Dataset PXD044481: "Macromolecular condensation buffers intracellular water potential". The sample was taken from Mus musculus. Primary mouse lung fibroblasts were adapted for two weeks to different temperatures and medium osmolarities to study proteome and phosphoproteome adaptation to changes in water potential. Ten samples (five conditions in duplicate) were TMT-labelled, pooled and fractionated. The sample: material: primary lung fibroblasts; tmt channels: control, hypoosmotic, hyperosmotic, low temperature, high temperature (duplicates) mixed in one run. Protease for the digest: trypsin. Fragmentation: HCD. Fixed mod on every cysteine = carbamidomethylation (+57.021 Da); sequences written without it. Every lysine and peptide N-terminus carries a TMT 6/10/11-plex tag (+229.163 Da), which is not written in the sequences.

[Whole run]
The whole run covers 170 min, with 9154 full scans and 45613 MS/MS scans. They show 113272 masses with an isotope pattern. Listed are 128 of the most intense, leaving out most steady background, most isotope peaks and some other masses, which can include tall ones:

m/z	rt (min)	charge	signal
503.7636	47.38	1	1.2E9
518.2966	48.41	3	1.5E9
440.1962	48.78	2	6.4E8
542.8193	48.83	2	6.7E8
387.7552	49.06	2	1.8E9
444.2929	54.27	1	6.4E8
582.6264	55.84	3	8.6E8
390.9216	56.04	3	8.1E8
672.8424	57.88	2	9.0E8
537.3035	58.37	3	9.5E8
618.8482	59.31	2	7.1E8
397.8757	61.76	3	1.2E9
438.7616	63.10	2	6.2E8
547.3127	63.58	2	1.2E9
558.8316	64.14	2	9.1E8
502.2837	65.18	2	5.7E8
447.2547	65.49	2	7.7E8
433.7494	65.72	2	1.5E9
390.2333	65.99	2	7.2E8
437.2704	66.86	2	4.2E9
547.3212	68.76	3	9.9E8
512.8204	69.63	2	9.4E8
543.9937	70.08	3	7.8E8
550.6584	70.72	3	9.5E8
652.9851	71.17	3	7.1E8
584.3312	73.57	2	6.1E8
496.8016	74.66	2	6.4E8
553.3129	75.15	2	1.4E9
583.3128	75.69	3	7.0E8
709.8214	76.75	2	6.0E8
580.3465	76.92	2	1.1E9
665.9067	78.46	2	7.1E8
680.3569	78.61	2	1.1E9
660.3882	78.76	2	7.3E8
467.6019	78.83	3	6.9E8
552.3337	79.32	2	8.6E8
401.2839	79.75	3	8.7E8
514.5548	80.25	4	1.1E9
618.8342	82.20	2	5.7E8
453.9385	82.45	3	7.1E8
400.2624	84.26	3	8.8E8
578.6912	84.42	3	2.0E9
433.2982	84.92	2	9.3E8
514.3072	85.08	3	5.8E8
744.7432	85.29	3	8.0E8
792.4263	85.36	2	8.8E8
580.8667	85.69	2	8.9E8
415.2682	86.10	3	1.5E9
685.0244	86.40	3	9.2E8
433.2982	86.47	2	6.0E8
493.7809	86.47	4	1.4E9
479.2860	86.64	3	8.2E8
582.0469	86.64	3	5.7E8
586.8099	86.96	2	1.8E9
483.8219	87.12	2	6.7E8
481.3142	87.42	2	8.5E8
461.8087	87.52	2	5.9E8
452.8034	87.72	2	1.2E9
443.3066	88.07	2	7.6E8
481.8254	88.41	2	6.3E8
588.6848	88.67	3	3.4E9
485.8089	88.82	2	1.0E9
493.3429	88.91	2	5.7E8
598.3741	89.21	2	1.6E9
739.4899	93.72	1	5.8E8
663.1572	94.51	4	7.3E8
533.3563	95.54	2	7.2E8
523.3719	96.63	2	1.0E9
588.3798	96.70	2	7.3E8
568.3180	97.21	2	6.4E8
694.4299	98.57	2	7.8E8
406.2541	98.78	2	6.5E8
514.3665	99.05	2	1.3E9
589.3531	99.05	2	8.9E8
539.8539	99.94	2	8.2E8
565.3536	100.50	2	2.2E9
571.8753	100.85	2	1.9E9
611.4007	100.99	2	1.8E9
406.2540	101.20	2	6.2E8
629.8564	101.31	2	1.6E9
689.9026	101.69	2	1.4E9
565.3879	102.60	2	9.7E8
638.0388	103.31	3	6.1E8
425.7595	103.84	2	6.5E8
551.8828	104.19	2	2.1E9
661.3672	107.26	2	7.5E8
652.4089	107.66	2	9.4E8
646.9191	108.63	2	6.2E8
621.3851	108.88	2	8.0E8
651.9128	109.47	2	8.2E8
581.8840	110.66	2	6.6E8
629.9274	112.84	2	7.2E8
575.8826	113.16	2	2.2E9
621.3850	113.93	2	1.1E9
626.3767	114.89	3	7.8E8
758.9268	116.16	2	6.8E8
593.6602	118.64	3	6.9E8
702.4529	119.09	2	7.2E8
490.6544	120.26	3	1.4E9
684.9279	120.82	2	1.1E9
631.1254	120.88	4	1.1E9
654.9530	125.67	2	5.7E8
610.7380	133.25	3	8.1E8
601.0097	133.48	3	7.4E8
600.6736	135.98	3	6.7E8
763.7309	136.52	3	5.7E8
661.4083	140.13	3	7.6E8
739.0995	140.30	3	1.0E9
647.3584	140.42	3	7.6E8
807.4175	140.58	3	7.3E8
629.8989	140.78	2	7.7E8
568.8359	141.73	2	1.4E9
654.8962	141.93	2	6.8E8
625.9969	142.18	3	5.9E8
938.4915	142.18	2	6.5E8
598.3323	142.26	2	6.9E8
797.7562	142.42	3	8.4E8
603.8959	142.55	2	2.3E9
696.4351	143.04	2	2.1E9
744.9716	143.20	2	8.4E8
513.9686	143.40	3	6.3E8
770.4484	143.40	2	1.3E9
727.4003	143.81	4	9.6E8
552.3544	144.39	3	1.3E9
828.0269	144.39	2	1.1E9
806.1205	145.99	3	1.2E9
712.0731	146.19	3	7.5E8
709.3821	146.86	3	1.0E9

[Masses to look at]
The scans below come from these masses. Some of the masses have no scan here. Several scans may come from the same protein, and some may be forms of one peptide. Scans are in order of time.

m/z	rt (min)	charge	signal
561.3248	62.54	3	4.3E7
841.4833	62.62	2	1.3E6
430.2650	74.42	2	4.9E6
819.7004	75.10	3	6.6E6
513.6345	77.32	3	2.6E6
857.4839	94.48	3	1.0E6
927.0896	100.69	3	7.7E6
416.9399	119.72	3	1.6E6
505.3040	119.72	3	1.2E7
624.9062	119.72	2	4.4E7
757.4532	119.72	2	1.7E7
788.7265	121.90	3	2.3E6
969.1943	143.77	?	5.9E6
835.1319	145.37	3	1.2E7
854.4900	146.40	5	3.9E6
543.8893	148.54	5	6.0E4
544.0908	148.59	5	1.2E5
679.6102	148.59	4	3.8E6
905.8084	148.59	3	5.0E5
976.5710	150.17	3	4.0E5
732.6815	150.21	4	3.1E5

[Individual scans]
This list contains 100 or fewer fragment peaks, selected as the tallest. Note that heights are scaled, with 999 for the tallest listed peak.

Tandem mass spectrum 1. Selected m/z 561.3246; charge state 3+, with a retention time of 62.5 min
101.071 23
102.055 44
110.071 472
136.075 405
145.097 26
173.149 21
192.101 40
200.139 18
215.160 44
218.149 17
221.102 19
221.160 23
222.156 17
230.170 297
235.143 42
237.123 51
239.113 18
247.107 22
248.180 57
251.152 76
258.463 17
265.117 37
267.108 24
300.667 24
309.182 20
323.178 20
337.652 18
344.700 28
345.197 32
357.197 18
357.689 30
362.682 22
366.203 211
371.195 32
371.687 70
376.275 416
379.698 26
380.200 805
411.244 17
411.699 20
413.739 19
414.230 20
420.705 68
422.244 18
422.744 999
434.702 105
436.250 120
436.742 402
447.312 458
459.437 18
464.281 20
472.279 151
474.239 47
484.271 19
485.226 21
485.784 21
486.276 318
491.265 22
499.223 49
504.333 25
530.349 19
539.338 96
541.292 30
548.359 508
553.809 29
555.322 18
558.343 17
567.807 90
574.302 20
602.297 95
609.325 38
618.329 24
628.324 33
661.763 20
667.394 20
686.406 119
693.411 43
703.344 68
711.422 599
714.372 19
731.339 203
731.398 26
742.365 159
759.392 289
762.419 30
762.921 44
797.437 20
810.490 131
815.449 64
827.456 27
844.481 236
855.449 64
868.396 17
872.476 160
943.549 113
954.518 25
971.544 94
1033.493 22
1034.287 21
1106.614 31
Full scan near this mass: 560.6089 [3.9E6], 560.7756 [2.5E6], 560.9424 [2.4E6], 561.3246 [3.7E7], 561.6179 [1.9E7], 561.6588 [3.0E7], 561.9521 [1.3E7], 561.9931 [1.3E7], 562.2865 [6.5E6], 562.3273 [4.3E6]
Interpretation: RDGSNIVYTAK
Est. probability: 0.99
Runners-up: n/a
Peak identities: 380.200 b5^2, 711.422 y4, 548.359 y3, 447.312 y2, 376.275 y1, 136.075 Y immonium, 436.742 b6^2, 486.276 b7^2, 230.170 tag ion, 759.392 b5, 844.481 a6, 872.476 b6, 742.365 b5-NH3, 810.490 y5, 943.549 a7, 971.544 b7, 567.807 b8^2, 251.152 b2^2, 371.687 b5-NH3^2, 855.449 b6-NH3, 237.123 int. YT-CO, 693.411 y4-H2O, 609.325 b9-H2O^2, 265.117 int. YT, 628.324 b4-NH3, 371.195 b5-H2O^2, 541.292 b3-NH3, 731.398 a5, 954.518 b7-NH3, 618.329 b9^2, 247.107 int. YT-H2O, 414.230 int. SNIV, 323.178 b4^2, 530.349 y3-H2O, 484.271 b2-NH3, 555.322 precursor-H2O^3

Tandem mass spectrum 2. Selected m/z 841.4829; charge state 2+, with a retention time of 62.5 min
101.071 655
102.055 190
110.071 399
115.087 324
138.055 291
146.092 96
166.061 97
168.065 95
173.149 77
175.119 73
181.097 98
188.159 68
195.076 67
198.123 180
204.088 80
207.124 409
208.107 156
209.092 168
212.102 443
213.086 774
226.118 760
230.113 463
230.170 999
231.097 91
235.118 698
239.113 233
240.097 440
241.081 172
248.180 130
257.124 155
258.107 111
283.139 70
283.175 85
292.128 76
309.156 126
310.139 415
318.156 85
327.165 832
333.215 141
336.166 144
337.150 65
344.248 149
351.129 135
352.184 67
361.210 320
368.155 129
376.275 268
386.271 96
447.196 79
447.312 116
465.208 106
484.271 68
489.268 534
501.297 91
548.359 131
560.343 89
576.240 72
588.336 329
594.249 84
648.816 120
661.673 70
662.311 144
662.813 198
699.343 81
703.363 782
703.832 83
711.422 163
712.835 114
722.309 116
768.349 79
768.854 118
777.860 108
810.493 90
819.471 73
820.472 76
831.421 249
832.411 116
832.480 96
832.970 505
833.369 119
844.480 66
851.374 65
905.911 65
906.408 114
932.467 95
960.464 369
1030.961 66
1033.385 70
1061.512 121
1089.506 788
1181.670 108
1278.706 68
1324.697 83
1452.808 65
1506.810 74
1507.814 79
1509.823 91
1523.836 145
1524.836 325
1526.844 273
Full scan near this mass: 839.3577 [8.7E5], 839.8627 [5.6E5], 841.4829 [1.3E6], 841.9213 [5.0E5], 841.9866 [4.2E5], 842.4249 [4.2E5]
The same neutral mass as scan 1, at another charge and at about the same time. The peaks in common include scan 1's y1, y2, y3, y4 and y5.
Interpretation: RDGSNIVYTAK
Est. probability: 0.90
Runners-up: n/a
Peak identities: 230.170 tag ion, 832.970 precursor-NH3^2, 376.275 y1, 711.422 y4, 548.359 y3, 447.312 y2, 1181.670 y9, 386.271 b1, 832.480 precursor-H2O^2, 501.297 b2, 810.493 y5, 484.271 b2-NH3

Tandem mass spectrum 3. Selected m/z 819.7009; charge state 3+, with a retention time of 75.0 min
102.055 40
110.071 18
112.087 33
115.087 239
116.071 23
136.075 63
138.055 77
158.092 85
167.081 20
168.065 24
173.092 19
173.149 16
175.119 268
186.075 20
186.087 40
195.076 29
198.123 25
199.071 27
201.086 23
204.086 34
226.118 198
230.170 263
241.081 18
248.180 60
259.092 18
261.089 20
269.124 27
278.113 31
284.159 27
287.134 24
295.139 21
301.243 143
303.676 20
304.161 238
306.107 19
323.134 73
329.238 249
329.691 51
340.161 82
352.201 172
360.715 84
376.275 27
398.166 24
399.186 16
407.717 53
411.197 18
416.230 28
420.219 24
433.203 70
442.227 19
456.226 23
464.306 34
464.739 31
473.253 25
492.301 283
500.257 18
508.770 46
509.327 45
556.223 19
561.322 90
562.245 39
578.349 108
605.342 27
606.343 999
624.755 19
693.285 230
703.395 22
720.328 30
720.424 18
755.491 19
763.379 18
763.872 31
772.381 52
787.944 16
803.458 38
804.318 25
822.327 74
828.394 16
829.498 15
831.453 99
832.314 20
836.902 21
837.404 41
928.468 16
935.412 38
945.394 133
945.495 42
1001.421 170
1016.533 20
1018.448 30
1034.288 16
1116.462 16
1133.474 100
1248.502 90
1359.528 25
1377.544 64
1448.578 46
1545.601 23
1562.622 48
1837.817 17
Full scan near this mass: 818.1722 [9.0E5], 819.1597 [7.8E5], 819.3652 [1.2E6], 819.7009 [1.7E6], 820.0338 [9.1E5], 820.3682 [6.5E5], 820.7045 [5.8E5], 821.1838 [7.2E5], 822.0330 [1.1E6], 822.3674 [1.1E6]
Interpretation: VYNPQNAEDDM[Oxidation]IEMEEER
Est. probability: 0.90
Runners-up: n/a
Peak identities: 606.343 b3, 492.301 b2, 175.119 y1, 230.170 tag ion, 329.238 b1, 304.161 y2, 693.285 y5, 226.118 int. PQ, 301.243 a1, 578.349 a3, 1133.474 y9-CH4SO, 831.453 b5, 1248.502 y10-CH4SO, 158.092 y1-NH3, 340.161 int. NPQ, 822.327 y6, 433.203 y3, 1377.544 y11-CH4SO, 136.075 Y immonium, 1562.622 y13-CH4SO, 1448.578 y12-CH4SO, 945.495 b6, 186.087 int. NA, 102.055 E immonium, 562.245 y4, 803.458 a5, 935.412 y7, 464.306 a2, 112.087 R-NH3 immonium, 278.113 int. YN, 1018.448 y8-CH4SO, 198.123 int. PQ-CO, 804.318 y6-H2O, 287.134 y2-NH3, 201.086 int. AE, 703.395 b4, 1016.533 b7, 261.089 int. EM, 173.092 int. AE-CO, 259.092 int. EE, 411.197 int. PQNA, 241.081 int. EE-H2O, 928.468 b6-NH3

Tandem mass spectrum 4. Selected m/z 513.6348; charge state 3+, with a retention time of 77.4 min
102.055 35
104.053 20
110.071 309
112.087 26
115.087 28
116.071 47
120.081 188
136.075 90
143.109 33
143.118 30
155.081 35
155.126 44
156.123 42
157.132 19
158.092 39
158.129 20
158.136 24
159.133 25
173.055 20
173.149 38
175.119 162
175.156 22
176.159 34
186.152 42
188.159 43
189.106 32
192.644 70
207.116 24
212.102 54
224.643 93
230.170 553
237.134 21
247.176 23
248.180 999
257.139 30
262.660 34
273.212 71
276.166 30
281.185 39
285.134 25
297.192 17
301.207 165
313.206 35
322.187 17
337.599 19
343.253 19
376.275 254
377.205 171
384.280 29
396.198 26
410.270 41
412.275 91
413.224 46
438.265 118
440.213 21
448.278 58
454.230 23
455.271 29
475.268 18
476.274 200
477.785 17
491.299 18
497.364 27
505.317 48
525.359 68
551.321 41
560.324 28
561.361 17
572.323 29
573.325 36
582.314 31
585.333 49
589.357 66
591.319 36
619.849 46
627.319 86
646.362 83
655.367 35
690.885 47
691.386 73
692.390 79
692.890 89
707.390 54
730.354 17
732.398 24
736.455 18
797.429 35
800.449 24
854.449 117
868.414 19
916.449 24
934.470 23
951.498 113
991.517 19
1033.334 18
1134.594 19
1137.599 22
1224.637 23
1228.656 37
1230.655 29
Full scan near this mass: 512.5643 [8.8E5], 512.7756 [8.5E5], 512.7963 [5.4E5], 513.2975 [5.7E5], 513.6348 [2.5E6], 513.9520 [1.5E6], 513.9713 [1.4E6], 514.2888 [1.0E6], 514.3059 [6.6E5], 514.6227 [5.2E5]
Interpretation: none found

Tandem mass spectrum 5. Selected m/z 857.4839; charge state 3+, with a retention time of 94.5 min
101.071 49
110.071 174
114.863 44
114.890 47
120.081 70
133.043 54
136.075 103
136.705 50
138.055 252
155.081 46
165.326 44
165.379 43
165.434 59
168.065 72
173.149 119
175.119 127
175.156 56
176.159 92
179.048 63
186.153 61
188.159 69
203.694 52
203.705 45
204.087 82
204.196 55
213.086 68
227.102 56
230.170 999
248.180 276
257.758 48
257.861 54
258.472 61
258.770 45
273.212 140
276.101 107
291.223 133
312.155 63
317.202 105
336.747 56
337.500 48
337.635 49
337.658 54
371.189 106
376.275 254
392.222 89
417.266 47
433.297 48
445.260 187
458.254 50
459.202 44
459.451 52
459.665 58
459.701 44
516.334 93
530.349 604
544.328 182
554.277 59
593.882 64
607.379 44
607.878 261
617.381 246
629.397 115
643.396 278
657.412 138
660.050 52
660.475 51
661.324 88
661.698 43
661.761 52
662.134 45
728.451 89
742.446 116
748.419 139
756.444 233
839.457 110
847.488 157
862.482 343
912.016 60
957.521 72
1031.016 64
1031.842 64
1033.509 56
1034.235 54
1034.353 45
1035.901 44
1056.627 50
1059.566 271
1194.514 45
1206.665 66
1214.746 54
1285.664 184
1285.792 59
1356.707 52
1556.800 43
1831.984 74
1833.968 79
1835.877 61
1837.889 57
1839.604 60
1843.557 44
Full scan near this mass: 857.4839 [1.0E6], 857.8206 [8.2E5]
Interpretation: SQVIAEKAPEPDVMSPGK
Est. probability: 0.99
Runners-up: n/a
Peak identities: 230.170 tag ion, 530.349 y3, 862.482 b12^2, 643.396 b8^2, 1059.566 y8, 607.878 b7^2, 376.275 y1, 617.381 y4, 756.444 b10^2, 445.260 b2, 1285.664 y10, 544.328 b3, 847.488 y6, 748.419 y5, 657.412 b4, 317.202 b1, 516.334 a3, 728.451 b5, 957.521 y14^2, 312.155 int. PDV, 912.016 b13^2, 1285.792 b8, 1214.746 b7, 1356.707 y11, 101.071 Q immonium, 433.297 y2, 417.266 a2

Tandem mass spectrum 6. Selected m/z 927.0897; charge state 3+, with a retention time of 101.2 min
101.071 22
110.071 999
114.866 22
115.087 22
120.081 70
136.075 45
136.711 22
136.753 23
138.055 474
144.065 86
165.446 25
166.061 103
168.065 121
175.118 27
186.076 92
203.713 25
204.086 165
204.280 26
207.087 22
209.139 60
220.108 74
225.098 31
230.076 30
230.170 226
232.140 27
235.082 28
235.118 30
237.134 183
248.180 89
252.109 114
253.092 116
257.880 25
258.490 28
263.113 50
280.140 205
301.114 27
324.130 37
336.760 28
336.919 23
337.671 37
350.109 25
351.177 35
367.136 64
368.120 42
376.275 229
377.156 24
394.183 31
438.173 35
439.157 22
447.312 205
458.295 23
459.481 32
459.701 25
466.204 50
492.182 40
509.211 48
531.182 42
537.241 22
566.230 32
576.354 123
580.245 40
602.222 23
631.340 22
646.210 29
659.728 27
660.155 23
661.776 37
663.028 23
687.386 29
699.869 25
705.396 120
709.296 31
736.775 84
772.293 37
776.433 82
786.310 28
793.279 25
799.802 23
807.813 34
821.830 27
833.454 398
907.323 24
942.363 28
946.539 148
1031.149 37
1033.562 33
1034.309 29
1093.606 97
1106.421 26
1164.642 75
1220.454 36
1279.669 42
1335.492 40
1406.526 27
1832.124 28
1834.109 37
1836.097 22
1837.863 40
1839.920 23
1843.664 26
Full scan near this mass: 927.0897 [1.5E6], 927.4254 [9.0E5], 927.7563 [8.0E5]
Interpretation: unknown

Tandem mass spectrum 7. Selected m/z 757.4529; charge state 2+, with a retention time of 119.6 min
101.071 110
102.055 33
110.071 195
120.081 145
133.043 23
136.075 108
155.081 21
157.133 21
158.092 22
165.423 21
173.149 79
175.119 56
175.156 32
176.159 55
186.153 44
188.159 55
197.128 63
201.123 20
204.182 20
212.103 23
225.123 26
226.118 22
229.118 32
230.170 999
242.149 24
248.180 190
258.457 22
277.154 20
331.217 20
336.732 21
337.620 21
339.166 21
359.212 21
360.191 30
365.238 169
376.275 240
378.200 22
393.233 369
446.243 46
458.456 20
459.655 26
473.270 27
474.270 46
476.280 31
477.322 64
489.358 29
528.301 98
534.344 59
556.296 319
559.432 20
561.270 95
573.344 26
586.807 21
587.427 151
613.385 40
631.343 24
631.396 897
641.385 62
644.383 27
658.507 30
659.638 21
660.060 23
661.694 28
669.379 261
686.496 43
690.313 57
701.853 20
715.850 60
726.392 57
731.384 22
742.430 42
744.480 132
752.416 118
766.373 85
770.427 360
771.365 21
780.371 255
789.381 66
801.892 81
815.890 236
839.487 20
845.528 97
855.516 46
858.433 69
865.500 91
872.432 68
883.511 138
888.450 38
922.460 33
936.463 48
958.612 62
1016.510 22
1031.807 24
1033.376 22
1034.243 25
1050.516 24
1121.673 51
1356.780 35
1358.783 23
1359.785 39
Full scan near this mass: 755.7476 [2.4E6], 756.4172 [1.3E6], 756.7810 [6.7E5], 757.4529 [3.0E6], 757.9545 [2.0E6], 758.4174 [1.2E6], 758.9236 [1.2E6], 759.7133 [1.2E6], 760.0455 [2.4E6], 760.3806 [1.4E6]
Interpretation: YYLTLPGTK
Est. probability: 0.99
Runners-up: n/a
Peak identities: 230.170 tag ion, 631.396 y4, 393.233 b1, 770.427 b4, 556.296 b2, 669.379 b3, 376.275 y1, 365.238 a1, 883.511 b5, 744.480 y5, 752.416 b4-H2O, 136.075 Y immonium, 528.301 a2, 845.528 y6, 865.500 b5-H2O, 477.322 y2, 641.385 a3, 958.612 y7, 534.344 y3, 1121.673 y8, 855.516 a5, 742.430 a4, 613.385 y4-H2O, 360.191 int. YLT-H2O, 378.200 int. YLT, 155.081 int. PG, 277.154 int. YL

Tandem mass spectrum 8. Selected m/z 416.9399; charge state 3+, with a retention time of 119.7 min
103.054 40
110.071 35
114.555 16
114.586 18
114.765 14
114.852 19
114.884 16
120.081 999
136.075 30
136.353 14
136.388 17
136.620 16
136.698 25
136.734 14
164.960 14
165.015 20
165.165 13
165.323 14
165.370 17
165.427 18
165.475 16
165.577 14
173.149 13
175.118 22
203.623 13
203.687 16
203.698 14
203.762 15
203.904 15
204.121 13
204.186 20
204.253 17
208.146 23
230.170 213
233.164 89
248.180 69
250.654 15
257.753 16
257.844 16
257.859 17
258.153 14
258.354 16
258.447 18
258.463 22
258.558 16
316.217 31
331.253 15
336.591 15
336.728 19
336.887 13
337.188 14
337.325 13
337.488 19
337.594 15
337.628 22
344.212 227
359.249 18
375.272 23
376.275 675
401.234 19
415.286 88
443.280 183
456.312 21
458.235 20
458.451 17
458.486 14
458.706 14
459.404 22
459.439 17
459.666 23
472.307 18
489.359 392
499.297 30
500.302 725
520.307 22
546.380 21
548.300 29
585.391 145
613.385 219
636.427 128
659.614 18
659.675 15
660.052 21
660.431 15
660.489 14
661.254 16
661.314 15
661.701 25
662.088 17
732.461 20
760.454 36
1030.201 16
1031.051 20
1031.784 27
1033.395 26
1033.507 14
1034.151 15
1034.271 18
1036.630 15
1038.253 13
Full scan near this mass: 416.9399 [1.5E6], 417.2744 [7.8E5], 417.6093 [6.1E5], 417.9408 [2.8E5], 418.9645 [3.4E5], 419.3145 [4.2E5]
Interpretation: NVGIFLK
Est. probability: 0.99
Runners-up: n/a
Peak identities: 120.081 F immonium, 500.302 b3, 376.275 y1, 489.359 y2, 344.212 b1, 613.385 b4, 230.170 tag ion, 443.280 b2, 585.391 a4, 636.427 y3, 415.286 a2, 760.454 b5, 316.217 a1, 732.461 a5, 359.249 y1-NH3, 472.307 a3

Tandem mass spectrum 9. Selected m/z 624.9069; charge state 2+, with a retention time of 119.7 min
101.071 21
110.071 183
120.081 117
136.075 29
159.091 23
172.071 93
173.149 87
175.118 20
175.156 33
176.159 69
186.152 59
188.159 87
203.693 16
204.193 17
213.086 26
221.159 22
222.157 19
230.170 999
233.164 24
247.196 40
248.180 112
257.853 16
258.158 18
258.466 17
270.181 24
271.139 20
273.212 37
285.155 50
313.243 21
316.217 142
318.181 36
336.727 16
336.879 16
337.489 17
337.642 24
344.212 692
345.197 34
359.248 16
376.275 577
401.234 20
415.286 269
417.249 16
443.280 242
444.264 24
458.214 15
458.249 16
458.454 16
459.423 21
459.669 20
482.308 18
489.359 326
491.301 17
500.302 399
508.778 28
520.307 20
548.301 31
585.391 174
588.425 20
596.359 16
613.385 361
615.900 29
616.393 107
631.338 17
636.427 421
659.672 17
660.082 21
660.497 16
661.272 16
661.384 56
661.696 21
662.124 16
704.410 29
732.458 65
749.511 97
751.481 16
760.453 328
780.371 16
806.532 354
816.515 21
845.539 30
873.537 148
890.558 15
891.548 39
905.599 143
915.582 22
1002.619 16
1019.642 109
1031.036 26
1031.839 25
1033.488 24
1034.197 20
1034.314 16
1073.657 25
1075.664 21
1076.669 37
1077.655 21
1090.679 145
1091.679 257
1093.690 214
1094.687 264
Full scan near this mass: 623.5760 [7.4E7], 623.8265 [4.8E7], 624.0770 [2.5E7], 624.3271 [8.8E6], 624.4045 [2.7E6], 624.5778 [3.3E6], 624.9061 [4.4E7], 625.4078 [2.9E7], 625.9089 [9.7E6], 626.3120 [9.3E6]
Same neutral mass as scan 8, at another charge and at about the same time. Recurring here: scan 8's b1, b2, b3, b4, b5, y1, y2 and y3.
Interpretation: NVGIFLK
Est. probability: 0.99
Runners-up: n/a
Peak identities: 230.170 tag ion, 344.212 b1, 376.275 y1, 636.427 y3, 500.302 b3, 613.385 b4, 806.532 y5, 760.453 b5, 489.359 y2, 415.286 a2, 443.280 b2, 585.391 a4, 873.537 b6, 905.599 y6, 316.217 a1, 120.081 F immonium, 616.393 precursor-NH3^2, 749.511 y4, 732.458 a5, 318.181 int. GIF, 845.539 a6, 615.900 precursor-H2O^2, 270.181 int. VGI, 596.359 b4-NH3, 417.249 int. VGIF, 359.248 y1-NH3

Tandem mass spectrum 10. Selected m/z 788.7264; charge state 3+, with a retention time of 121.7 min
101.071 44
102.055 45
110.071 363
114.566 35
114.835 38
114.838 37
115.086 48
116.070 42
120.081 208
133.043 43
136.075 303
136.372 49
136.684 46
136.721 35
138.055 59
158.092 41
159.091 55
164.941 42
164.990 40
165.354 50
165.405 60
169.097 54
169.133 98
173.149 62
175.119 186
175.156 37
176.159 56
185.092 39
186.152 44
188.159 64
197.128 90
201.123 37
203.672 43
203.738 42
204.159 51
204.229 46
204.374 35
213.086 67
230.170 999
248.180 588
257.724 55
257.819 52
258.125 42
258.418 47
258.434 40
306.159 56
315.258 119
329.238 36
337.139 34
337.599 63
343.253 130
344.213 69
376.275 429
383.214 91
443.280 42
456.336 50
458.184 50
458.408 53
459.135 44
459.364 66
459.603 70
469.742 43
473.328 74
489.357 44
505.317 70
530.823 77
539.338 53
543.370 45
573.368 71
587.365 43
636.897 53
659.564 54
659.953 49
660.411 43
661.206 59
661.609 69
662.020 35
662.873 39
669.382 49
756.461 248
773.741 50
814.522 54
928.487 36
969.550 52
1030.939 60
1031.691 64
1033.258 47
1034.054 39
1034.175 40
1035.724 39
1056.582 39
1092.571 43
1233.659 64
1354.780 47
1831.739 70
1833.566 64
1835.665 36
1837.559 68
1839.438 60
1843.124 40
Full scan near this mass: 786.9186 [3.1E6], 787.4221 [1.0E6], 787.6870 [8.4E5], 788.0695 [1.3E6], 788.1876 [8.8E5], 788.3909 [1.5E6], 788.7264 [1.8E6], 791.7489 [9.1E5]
Interpretation: not identified

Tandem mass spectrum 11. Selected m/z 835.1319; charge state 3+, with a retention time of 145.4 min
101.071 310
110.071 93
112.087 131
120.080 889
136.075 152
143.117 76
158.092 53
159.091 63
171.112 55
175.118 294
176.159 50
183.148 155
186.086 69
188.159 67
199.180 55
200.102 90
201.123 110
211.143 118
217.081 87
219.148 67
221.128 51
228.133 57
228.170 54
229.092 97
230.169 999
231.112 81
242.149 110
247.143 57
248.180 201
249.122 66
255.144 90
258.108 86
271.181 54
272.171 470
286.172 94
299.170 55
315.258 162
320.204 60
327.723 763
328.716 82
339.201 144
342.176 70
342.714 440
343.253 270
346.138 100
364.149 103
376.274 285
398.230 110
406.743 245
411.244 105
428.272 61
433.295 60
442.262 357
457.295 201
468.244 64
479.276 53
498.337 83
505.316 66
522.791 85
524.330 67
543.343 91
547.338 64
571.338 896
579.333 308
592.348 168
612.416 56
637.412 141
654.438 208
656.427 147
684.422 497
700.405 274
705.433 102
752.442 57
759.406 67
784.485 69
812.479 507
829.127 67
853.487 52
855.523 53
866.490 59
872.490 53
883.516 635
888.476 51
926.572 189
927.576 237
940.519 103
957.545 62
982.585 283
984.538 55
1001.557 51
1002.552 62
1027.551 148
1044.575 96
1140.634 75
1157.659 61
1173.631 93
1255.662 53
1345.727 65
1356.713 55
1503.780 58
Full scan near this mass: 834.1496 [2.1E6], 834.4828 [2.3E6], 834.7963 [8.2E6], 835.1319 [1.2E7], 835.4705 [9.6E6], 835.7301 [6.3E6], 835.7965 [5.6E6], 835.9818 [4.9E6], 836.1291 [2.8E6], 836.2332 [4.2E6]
Interpretation: LNNLQAVFTDLSSTDLIRPR at M+1
Est. probability: 0.99
Runners-up: n/a
Peak identities: 230.169 tag ion, 571.338 b3, 120.080 F immonium, 327.723 y5^2, 883.516 b6, 812.479 b5, 684.422 b4, 272.171 y2, 101.071 Q immonium, 579.333 y10^2, 175.118 y1, 982.585 b7, 343.253 b1, 654.438 y5, 457.295 b2, 315.258 a1, 1027.551 y9-NH3, 656.427 a4, 637.412 y5-NH3, 112.087 R-NH3 immonium, 201.123 int. LS, 242.149 int. LQ, 411.244 y3-NH3, 940.519 y8-NH3, 364.149 int. FTD, 346.138 int. FTD-H2O, 229.092 int. NN, 1044.575 y9, 543.343 a3, 255.144 y2-NH3, 200.102 int. QA, 217.081 int. TD, 522.791 y9^2, 231.112 int. FT-H2O, 143.117 int. AV-CO, 1140.634 y10-NH3, 342.176 int. NNL, 784.485 a5, 524.330 y4-NH3, 829.127 precursor-NH3^3, 219.148 int. VF-CO, 249.122 int. FT, 1345.727 b10, 957.545 y8, 1157.659 y10, 428.272 y3, 866.490 b6-NH3, 1503.780 y13-NH3, 752.442 y6-NH3, 247.143 int. VF, 228.133 int. NL, 299.170 int. QAV, 171.112 int. AV, 1356.713 y12-NH3, 271.181 y4^2, 1255.662 y11-NH3, 855.523 a6, 479.276 y8^2, 158.092 y1-NH3, 853.487 y7-NH3, 221.128 int. FT-CO

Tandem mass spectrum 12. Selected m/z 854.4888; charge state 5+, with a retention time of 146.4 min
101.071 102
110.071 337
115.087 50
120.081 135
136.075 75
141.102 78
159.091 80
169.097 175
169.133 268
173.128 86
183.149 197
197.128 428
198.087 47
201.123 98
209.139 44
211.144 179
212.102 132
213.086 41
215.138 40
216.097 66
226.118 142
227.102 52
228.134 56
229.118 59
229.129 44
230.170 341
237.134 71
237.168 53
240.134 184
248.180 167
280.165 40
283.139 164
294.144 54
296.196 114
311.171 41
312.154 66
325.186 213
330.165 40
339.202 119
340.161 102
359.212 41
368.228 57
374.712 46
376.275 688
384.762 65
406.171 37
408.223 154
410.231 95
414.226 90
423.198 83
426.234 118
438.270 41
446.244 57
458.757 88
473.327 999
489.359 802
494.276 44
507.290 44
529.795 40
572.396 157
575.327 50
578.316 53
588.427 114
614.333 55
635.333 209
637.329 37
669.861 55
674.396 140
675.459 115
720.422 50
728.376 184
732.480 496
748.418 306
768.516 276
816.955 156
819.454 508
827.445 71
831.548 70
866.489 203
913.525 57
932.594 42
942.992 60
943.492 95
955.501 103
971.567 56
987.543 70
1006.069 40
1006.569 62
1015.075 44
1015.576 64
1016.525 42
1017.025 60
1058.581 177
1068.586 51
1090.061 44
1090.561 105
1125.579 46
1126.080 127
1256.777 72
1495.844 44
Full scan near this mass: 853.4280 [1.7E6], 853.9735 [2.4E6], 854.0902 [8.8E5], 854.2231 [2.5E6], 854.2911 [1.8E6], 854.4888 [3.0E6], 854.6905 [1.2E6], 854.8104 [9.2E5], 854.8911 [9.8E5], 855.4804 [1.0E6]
Interpretation: NSFGLAPAAPLQVHVPLSPNQTVEISLPLNTVGSVLK at M+2
Est. probability: 0.70
Runners-up: NSFGLAPAAPLQVHVPLSPN[Deamidated]QTVEISLPLNTVGSVLK at M+1 (confidence 0.20); NSFGLAPAAPLQVHVPLSPNQ[Deamidated]TVEISLPLNTVGSVLK at M+1 (confidence 0.05)
Peak identities, assuming the first: 489.359 y2, 376.275 y1, 819.454 b6, 732.480 y5, 230.170 tag ion, 110.071 H immonium, 748.418 b5, 325.186 int. PLN, 635.333 b4, 866.489 b15^2, 240.134 int. APA, 1058.581 b9, 816.955 b14^2, 674.396 int. PLQVHV, 120.081 F immonium, 339.202 int. PLQ, 426.234 int. PLNT, 675.459 y4, 588.427 y3, 101.071 Q immonium, 340.161 int. PNQ, 1256.777 y10, 987.543 b8, 831.548 y6, 312.154 int. TVE-H2O, 1015.576 b18^2 M+1, 1006.569 b18-NH3^2, 578.316 b3, 720.422 a5, 575.327 int. PLQVH, 1495.844 b13, 1015.075 b18^2, 932.594 y7, 311.171 int. APAA, 438.270 int. PLQV, 330.165 int. TVE, 1006.069 b18-H2O^2, 637.329 int. PLSPNQ

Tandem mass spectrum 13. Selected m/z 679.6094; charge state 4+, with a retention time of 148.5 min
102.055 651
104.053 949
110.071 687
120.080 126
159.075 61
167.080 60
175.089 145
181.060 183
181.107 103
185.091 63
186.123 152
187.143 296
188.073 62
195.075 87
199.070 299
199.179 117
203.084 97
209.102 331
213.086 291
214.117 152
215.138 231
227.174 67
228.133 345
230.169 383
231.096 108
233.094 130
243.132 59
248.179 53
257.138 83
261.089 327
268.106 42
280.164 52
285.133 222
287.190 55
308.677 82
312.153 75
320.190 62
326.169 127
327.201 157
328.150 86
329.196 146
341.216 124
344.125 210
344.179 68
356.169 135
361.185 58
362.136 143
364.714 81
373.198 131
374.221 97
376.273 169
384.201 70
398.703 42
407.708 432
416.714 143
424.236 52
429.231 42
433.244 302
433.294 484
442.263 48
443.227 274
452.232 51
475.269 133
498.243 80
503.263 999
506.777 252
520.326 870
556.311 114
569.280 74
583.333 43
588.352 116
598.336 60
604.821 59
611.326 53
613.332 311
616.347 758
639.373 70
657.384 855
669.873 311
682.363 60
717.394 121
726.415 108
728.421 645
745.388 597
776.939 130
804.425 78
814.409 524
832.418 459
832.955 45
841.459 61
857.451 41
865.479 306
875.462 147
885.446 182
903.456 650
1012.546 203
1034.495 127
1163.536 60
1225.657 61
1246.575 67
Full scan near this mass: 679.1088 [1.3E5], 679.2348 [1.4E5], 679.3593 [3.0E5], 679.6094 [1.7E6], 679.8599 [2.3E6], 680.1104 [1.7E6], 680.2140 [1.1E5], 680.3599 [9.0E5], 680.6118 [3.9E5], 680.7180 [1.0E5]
Interpretation: GSELESAMETLINVFHAHSGK
Est. probability: 0.99
Runners-up: n/a
Peak identities: 503.263 b3, 104.053 M immonium, 520.326 y3, 657.384 y4, 616.347 b4, 110.071 H immonium, 102.055 E immonium, 903.456 b7, 728.421 y5, 745.388 b5, 814.409 b6-H2O, 433.294 y2, 832.418 b6, 230.169 tag ion, 228.133 int. IN, 209.102 int. HA, 261.089 int. ME, 613.332 y9^2, 669.873 y10^2, 865.479 y6, 433.244 y6^2, 187.143 int. TL-CO, 213.086 int. ET-H2O, 506.777 y7^2, 215.138 int. TL, 285.133 int. FH, 344.125 int. MET-H2O, 1012.546 y7, 885.446 b7-H2O, 376.273 y1, 327.201 int. INV, 214.117 int. NV, 186.123 int. NV-CO, 875.462 a7, 329.196 y4^2, 175.089 int. AM-CO, 362.136 int. MET, 356.169 int. FHA, 475.269 a3, 776.939 y12^2, 233.094 int. ME-CO, 326.169 int. ETL-H2O, 1034.495 b8, 120.080 F immonium, 341.216 int. LIN, 717.394 a5, 199.179 int. LI-CO, 588.352 a4, 556.311 y8^2, 231.096 int. ET, 726.415 y11^2, 181.107 int. HA-CO, 203.084 int. AM, 374.221 b2, 257.138 int. FH-CO, 364.714 y5^2, 498.243 int. NVFH, 804.425 a6, 384.201 int. VFH, 639.373 y4-H2O, 344.179 int. ETL, 227.174 int. LI, 1246.575 b10-H2O, 320.190 y4-H2O^2, 841.459 y13^2, 1225.657 y9, 159.075 int. SA, 598.336 b4-H2O, 1163.536 b9, 243.132 int. EL, 604.821 y9-NH3^2, 361.185 int. NVF, 287.190 b1, 424.236 y6-H2O^2, 442.263 int. TLIN

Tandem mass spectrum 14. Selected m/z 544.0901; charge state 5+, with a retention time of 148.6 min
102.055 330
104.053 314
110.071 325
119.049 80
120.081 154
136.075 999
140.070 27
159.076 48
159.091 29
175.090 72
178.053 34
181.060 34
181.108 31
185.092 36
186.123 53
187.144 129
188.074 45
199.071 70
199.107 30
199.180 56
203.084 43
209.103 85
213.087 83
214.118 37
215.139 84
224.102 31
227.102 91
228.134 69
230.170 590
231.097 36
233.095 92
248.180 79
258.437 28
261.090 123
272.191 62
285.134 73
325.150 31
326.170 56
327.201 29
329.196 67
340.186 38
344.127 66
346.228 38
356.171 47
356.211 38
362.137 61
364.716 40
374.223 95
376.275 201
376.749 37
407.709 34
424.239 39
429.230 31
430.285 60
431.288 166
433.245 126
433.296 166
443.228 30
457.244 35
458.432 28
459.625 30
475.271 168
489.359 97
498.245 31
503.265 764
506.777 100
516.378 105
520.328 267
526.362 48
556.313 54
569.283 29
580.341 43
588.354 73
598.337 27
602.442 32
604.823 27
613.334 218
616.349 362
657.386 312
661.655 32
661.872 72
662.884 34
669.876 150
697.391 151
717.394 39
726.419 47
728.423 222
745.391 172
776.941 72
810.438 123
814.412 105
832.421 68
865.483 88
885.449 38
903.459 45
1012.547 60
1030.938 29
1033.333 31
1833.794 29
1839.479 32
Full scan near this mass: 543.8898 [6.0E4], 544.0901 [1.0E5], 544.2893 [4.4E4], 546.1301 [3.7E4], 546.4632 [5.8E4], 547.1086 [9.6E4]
Interpretation: GSELESAMETLINVFHAHSGK at M+1
Est. probability: 0.99
Runners-up: n/a
Peak identities: 503.265 b3, 230.170 tag ion, 616.349 b4, 102.055 E immonium, 110.071 H immonium, 104.053 M immonium, 657.386 y4, 520.328 y3, 728.423 y5, 613.334 y9^2, 376.275 y1, 745.391 b5, 475.271 a3, 433.296 y2, 120.081 F immonium, 669.876 y10^2, 187.144 int. TL-CO, 433.245 y6^2, 261.090 int. ME, 814.412 b6-H2O, 506.777 y7^2, 374.223 b2, 233.095 int. ME-CO, 865.483 y6, 209.103 int. HA, 215.139 int. TL, 213.087 int. ET-H2O, 588.354 a4, 285.134 int. FH, 175.090 int. AM-CO, 776.941 y12^2, 228.134 int. IN, 832.421 b6, 329.196 y4^2, 344.127 int. MET-H2O, 362.137 int. MET, 1012.547 y7, 556.313 y8^2, 186.123 int. NV-CO, 159.076 int. SA, 726.419 y11^2, 356.171 int. FHA, 903.459 b7, 203.084 int. AM, 364.716 y5^2, 717.394 a5, 424.239 y6-H2O^2, 356.211 b2-H2O, 885.449 b7-H2O, 346.228 a2, 214.118 int. NV, 231.097 int. ET, 498.245 int. NVFH, 181.108 int. HA-CO, 327.201 int. INV, 604.823 y9-NH3^2, 598.337 b4-H2O

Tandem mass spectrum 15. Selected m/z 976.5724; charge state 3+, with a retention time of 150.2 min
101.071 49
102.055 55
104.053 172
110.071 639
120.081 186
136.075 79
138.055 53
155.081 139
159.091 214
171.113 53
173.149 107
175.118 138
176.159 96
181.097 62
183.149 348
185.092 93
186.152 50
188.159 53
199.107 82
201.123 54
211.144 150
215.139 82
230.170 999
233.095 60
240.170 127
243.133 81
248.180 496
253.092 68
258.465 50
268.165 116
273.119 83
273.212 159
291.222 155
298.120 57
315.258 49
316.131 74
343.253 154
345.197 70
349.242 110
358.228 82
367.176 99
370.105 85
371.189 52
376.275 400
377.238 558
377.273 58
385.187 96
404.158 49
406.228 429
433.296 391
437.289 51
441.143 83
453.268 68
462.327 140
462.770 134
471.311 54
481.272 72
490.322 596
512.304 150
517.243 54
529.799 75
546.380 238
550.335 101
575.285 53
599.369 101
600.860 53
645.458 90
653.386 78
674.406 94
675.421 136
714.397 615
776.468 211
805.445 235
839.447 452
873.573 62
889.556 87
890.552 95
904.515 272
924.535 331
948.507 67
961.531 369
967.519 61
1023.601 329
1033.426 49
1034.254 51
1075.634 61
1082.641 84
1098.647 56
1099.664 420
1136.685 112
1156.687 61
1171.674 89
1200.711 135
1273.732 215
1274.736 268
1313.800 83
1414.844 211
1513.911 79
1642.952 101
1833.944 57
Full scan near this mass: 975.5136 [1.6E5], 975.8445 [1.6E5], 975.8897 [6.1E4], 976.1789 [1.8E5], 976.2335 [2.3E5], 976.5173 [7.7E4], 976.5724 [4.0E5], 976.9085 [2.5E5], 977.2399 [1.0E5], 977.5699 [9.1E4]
Interpretation: FIPSMVGPILEVTLTPEVELRK at M+1
Est. probability: 0.99
Runners-up: n/a
Peak identities: 230.170 tag ion, 490.322 b2, 377.238 b1, 1099.664 y7, 376.275 y1, 961.531 b7, 904.515 b6, 805.445 b5, 1414.844 y10, 120.081 F immonium, 104.053 M immonium, 462.327 a2, 1200.711 y8, 268.165 int. GPI, 349.242 a1, 550.335 y7^2, 1642.952 y12, 385.187 int. MVGP, 674.406 b4, 645.458 y3, 1171.674 b9, 1082.641 y7-NH3, 1313.800 y9, 1513.911 y11, 653.386 int. PILEVT, 316.131 int. PSM, 453.268 int. PILE, 873.573 y5, 298.120 int. PSM-H2O, 102.055 E immonium, 600.860 y8^2, 437.289 y5^2

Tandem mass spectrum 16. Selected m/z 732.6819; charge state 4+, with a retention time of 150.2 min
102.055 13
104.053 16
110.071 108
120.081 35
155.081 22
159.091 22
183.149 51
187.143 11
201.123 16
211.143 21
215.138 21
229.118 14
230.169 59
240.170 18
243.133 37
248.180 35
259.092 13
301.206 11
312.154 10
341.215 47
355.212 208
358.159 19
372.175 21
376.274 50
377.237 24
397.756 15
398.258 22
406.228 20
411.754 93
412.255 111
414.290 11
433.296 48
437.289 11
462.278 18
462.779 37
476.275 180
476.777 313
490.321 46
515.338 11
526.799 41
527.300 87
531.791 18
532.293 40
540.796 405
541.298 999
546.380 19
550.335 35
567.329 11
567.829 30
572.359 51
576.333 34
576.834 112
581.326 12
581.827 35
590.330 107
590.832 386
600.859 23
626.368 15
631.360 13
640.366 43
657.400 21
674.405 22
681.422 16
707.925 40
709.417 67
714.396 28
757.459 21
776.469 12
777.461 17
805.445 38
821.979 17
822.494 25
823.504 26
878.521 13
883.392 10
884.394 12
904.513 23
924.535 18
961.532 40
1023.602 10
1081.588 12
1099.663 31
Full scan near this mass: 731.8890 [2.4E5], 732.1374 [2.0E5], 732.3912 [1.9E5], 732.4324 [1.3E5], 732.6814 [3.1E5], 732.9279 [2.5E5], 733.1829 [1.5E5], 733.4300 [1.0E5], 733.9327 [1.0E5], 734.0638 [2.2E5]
Interpretation: FIPSMVGPILEVTLTPEVELRK at M+1
Est. probability: 0.90
Runners-up: n/a
Peak identities: 230.169 tag ion, 376.274 y1, 490.321 b2, 707.925 y10^2, 961.532 b7, 805.445 b5, 120.081 F immonium, 550.335 y7^2, 1099.663 y7, 377.237 b1, 600.859 y8^2, 904.513 b6, 674.405 b4, 757.459 y11^2, 657.400 y9^2, 821.979 y12^2, 104.053 M immonium, 102.055 E immonium, 878.521 y13^2, 437.289 y5^2

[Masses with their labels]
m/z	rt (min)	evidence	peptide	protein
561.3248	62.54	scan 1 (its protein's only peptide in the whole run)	RDGSNIVYTAK	Dnajb4 (rests on one peptide)
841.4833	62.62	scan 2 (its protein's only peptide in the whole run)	RDGSNIVYTAK	Dnajb4 (rests on one peptide)
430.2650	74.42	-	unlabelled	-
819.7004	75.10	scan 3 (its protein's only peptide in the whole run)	VYNPQNAEDDM[Oxidation]IEMEEER	Nucb2 (rests on one peptide)
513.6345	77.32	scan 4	unlabelled	-
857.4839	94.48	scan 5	SQVIAEKAPEPDVMSPGK	Dock5
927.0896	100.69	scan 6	unlabelled	-
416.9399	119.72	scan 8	NVGIFLK	Supt16h
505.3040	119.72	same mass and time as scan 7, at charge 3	YYLTLPGTK	Dock5
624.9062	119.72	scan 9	NVGIFLK	Supt16h
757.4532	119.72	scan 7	YYLTLPGTK	Dock5
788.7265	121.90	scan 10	unlabelled	-
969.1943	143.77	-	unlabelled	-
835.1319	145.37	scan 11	LNNLQAVFTDLSSTDLIRPR at M+1	Dock5
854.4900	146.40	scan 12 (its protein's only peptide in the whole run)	NSFGLAPAAPLQVHVPLSPNQTVEISLPLNTVGSVLK at M+2 (uncertain)	Ap1b1 (rests on one peptide)
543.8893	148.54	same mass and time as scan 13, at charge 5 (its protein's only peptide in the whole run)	GSELESAMETLINVFHAHSGK	S100a1 (rests on one peptide)
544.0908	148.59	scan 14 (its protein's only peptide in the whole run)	GSELESAMETLINVFHAHSGK at M+1	S100a1 (rests on one peptide)
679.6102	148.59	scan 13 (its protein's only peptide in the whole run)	GSELESAMETLINVFHAHSGK	S100a1 (rests on one peptide)
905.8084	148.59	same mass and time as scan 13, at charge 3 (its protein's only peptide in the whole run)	GSELESAMETLINVFHAHSGK	S100a1 (rests on one peptide)
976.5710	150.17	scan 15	FIPSMVGPILEVTLTPEVELRK at M+1	Dock5
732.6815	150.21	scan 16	FIPSMVGPILEVTLTPEVELRK at M+1	Dock5

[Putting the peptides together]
- Scans 5, 7, 11, 15 and 16: 4 peptides of Dedicator of cytokinesis protein 5 (Dock5, B2RY04). These scans cover residues 274-293, 584-592, 1101-1122 and 1741-1758 of its 1868 residues.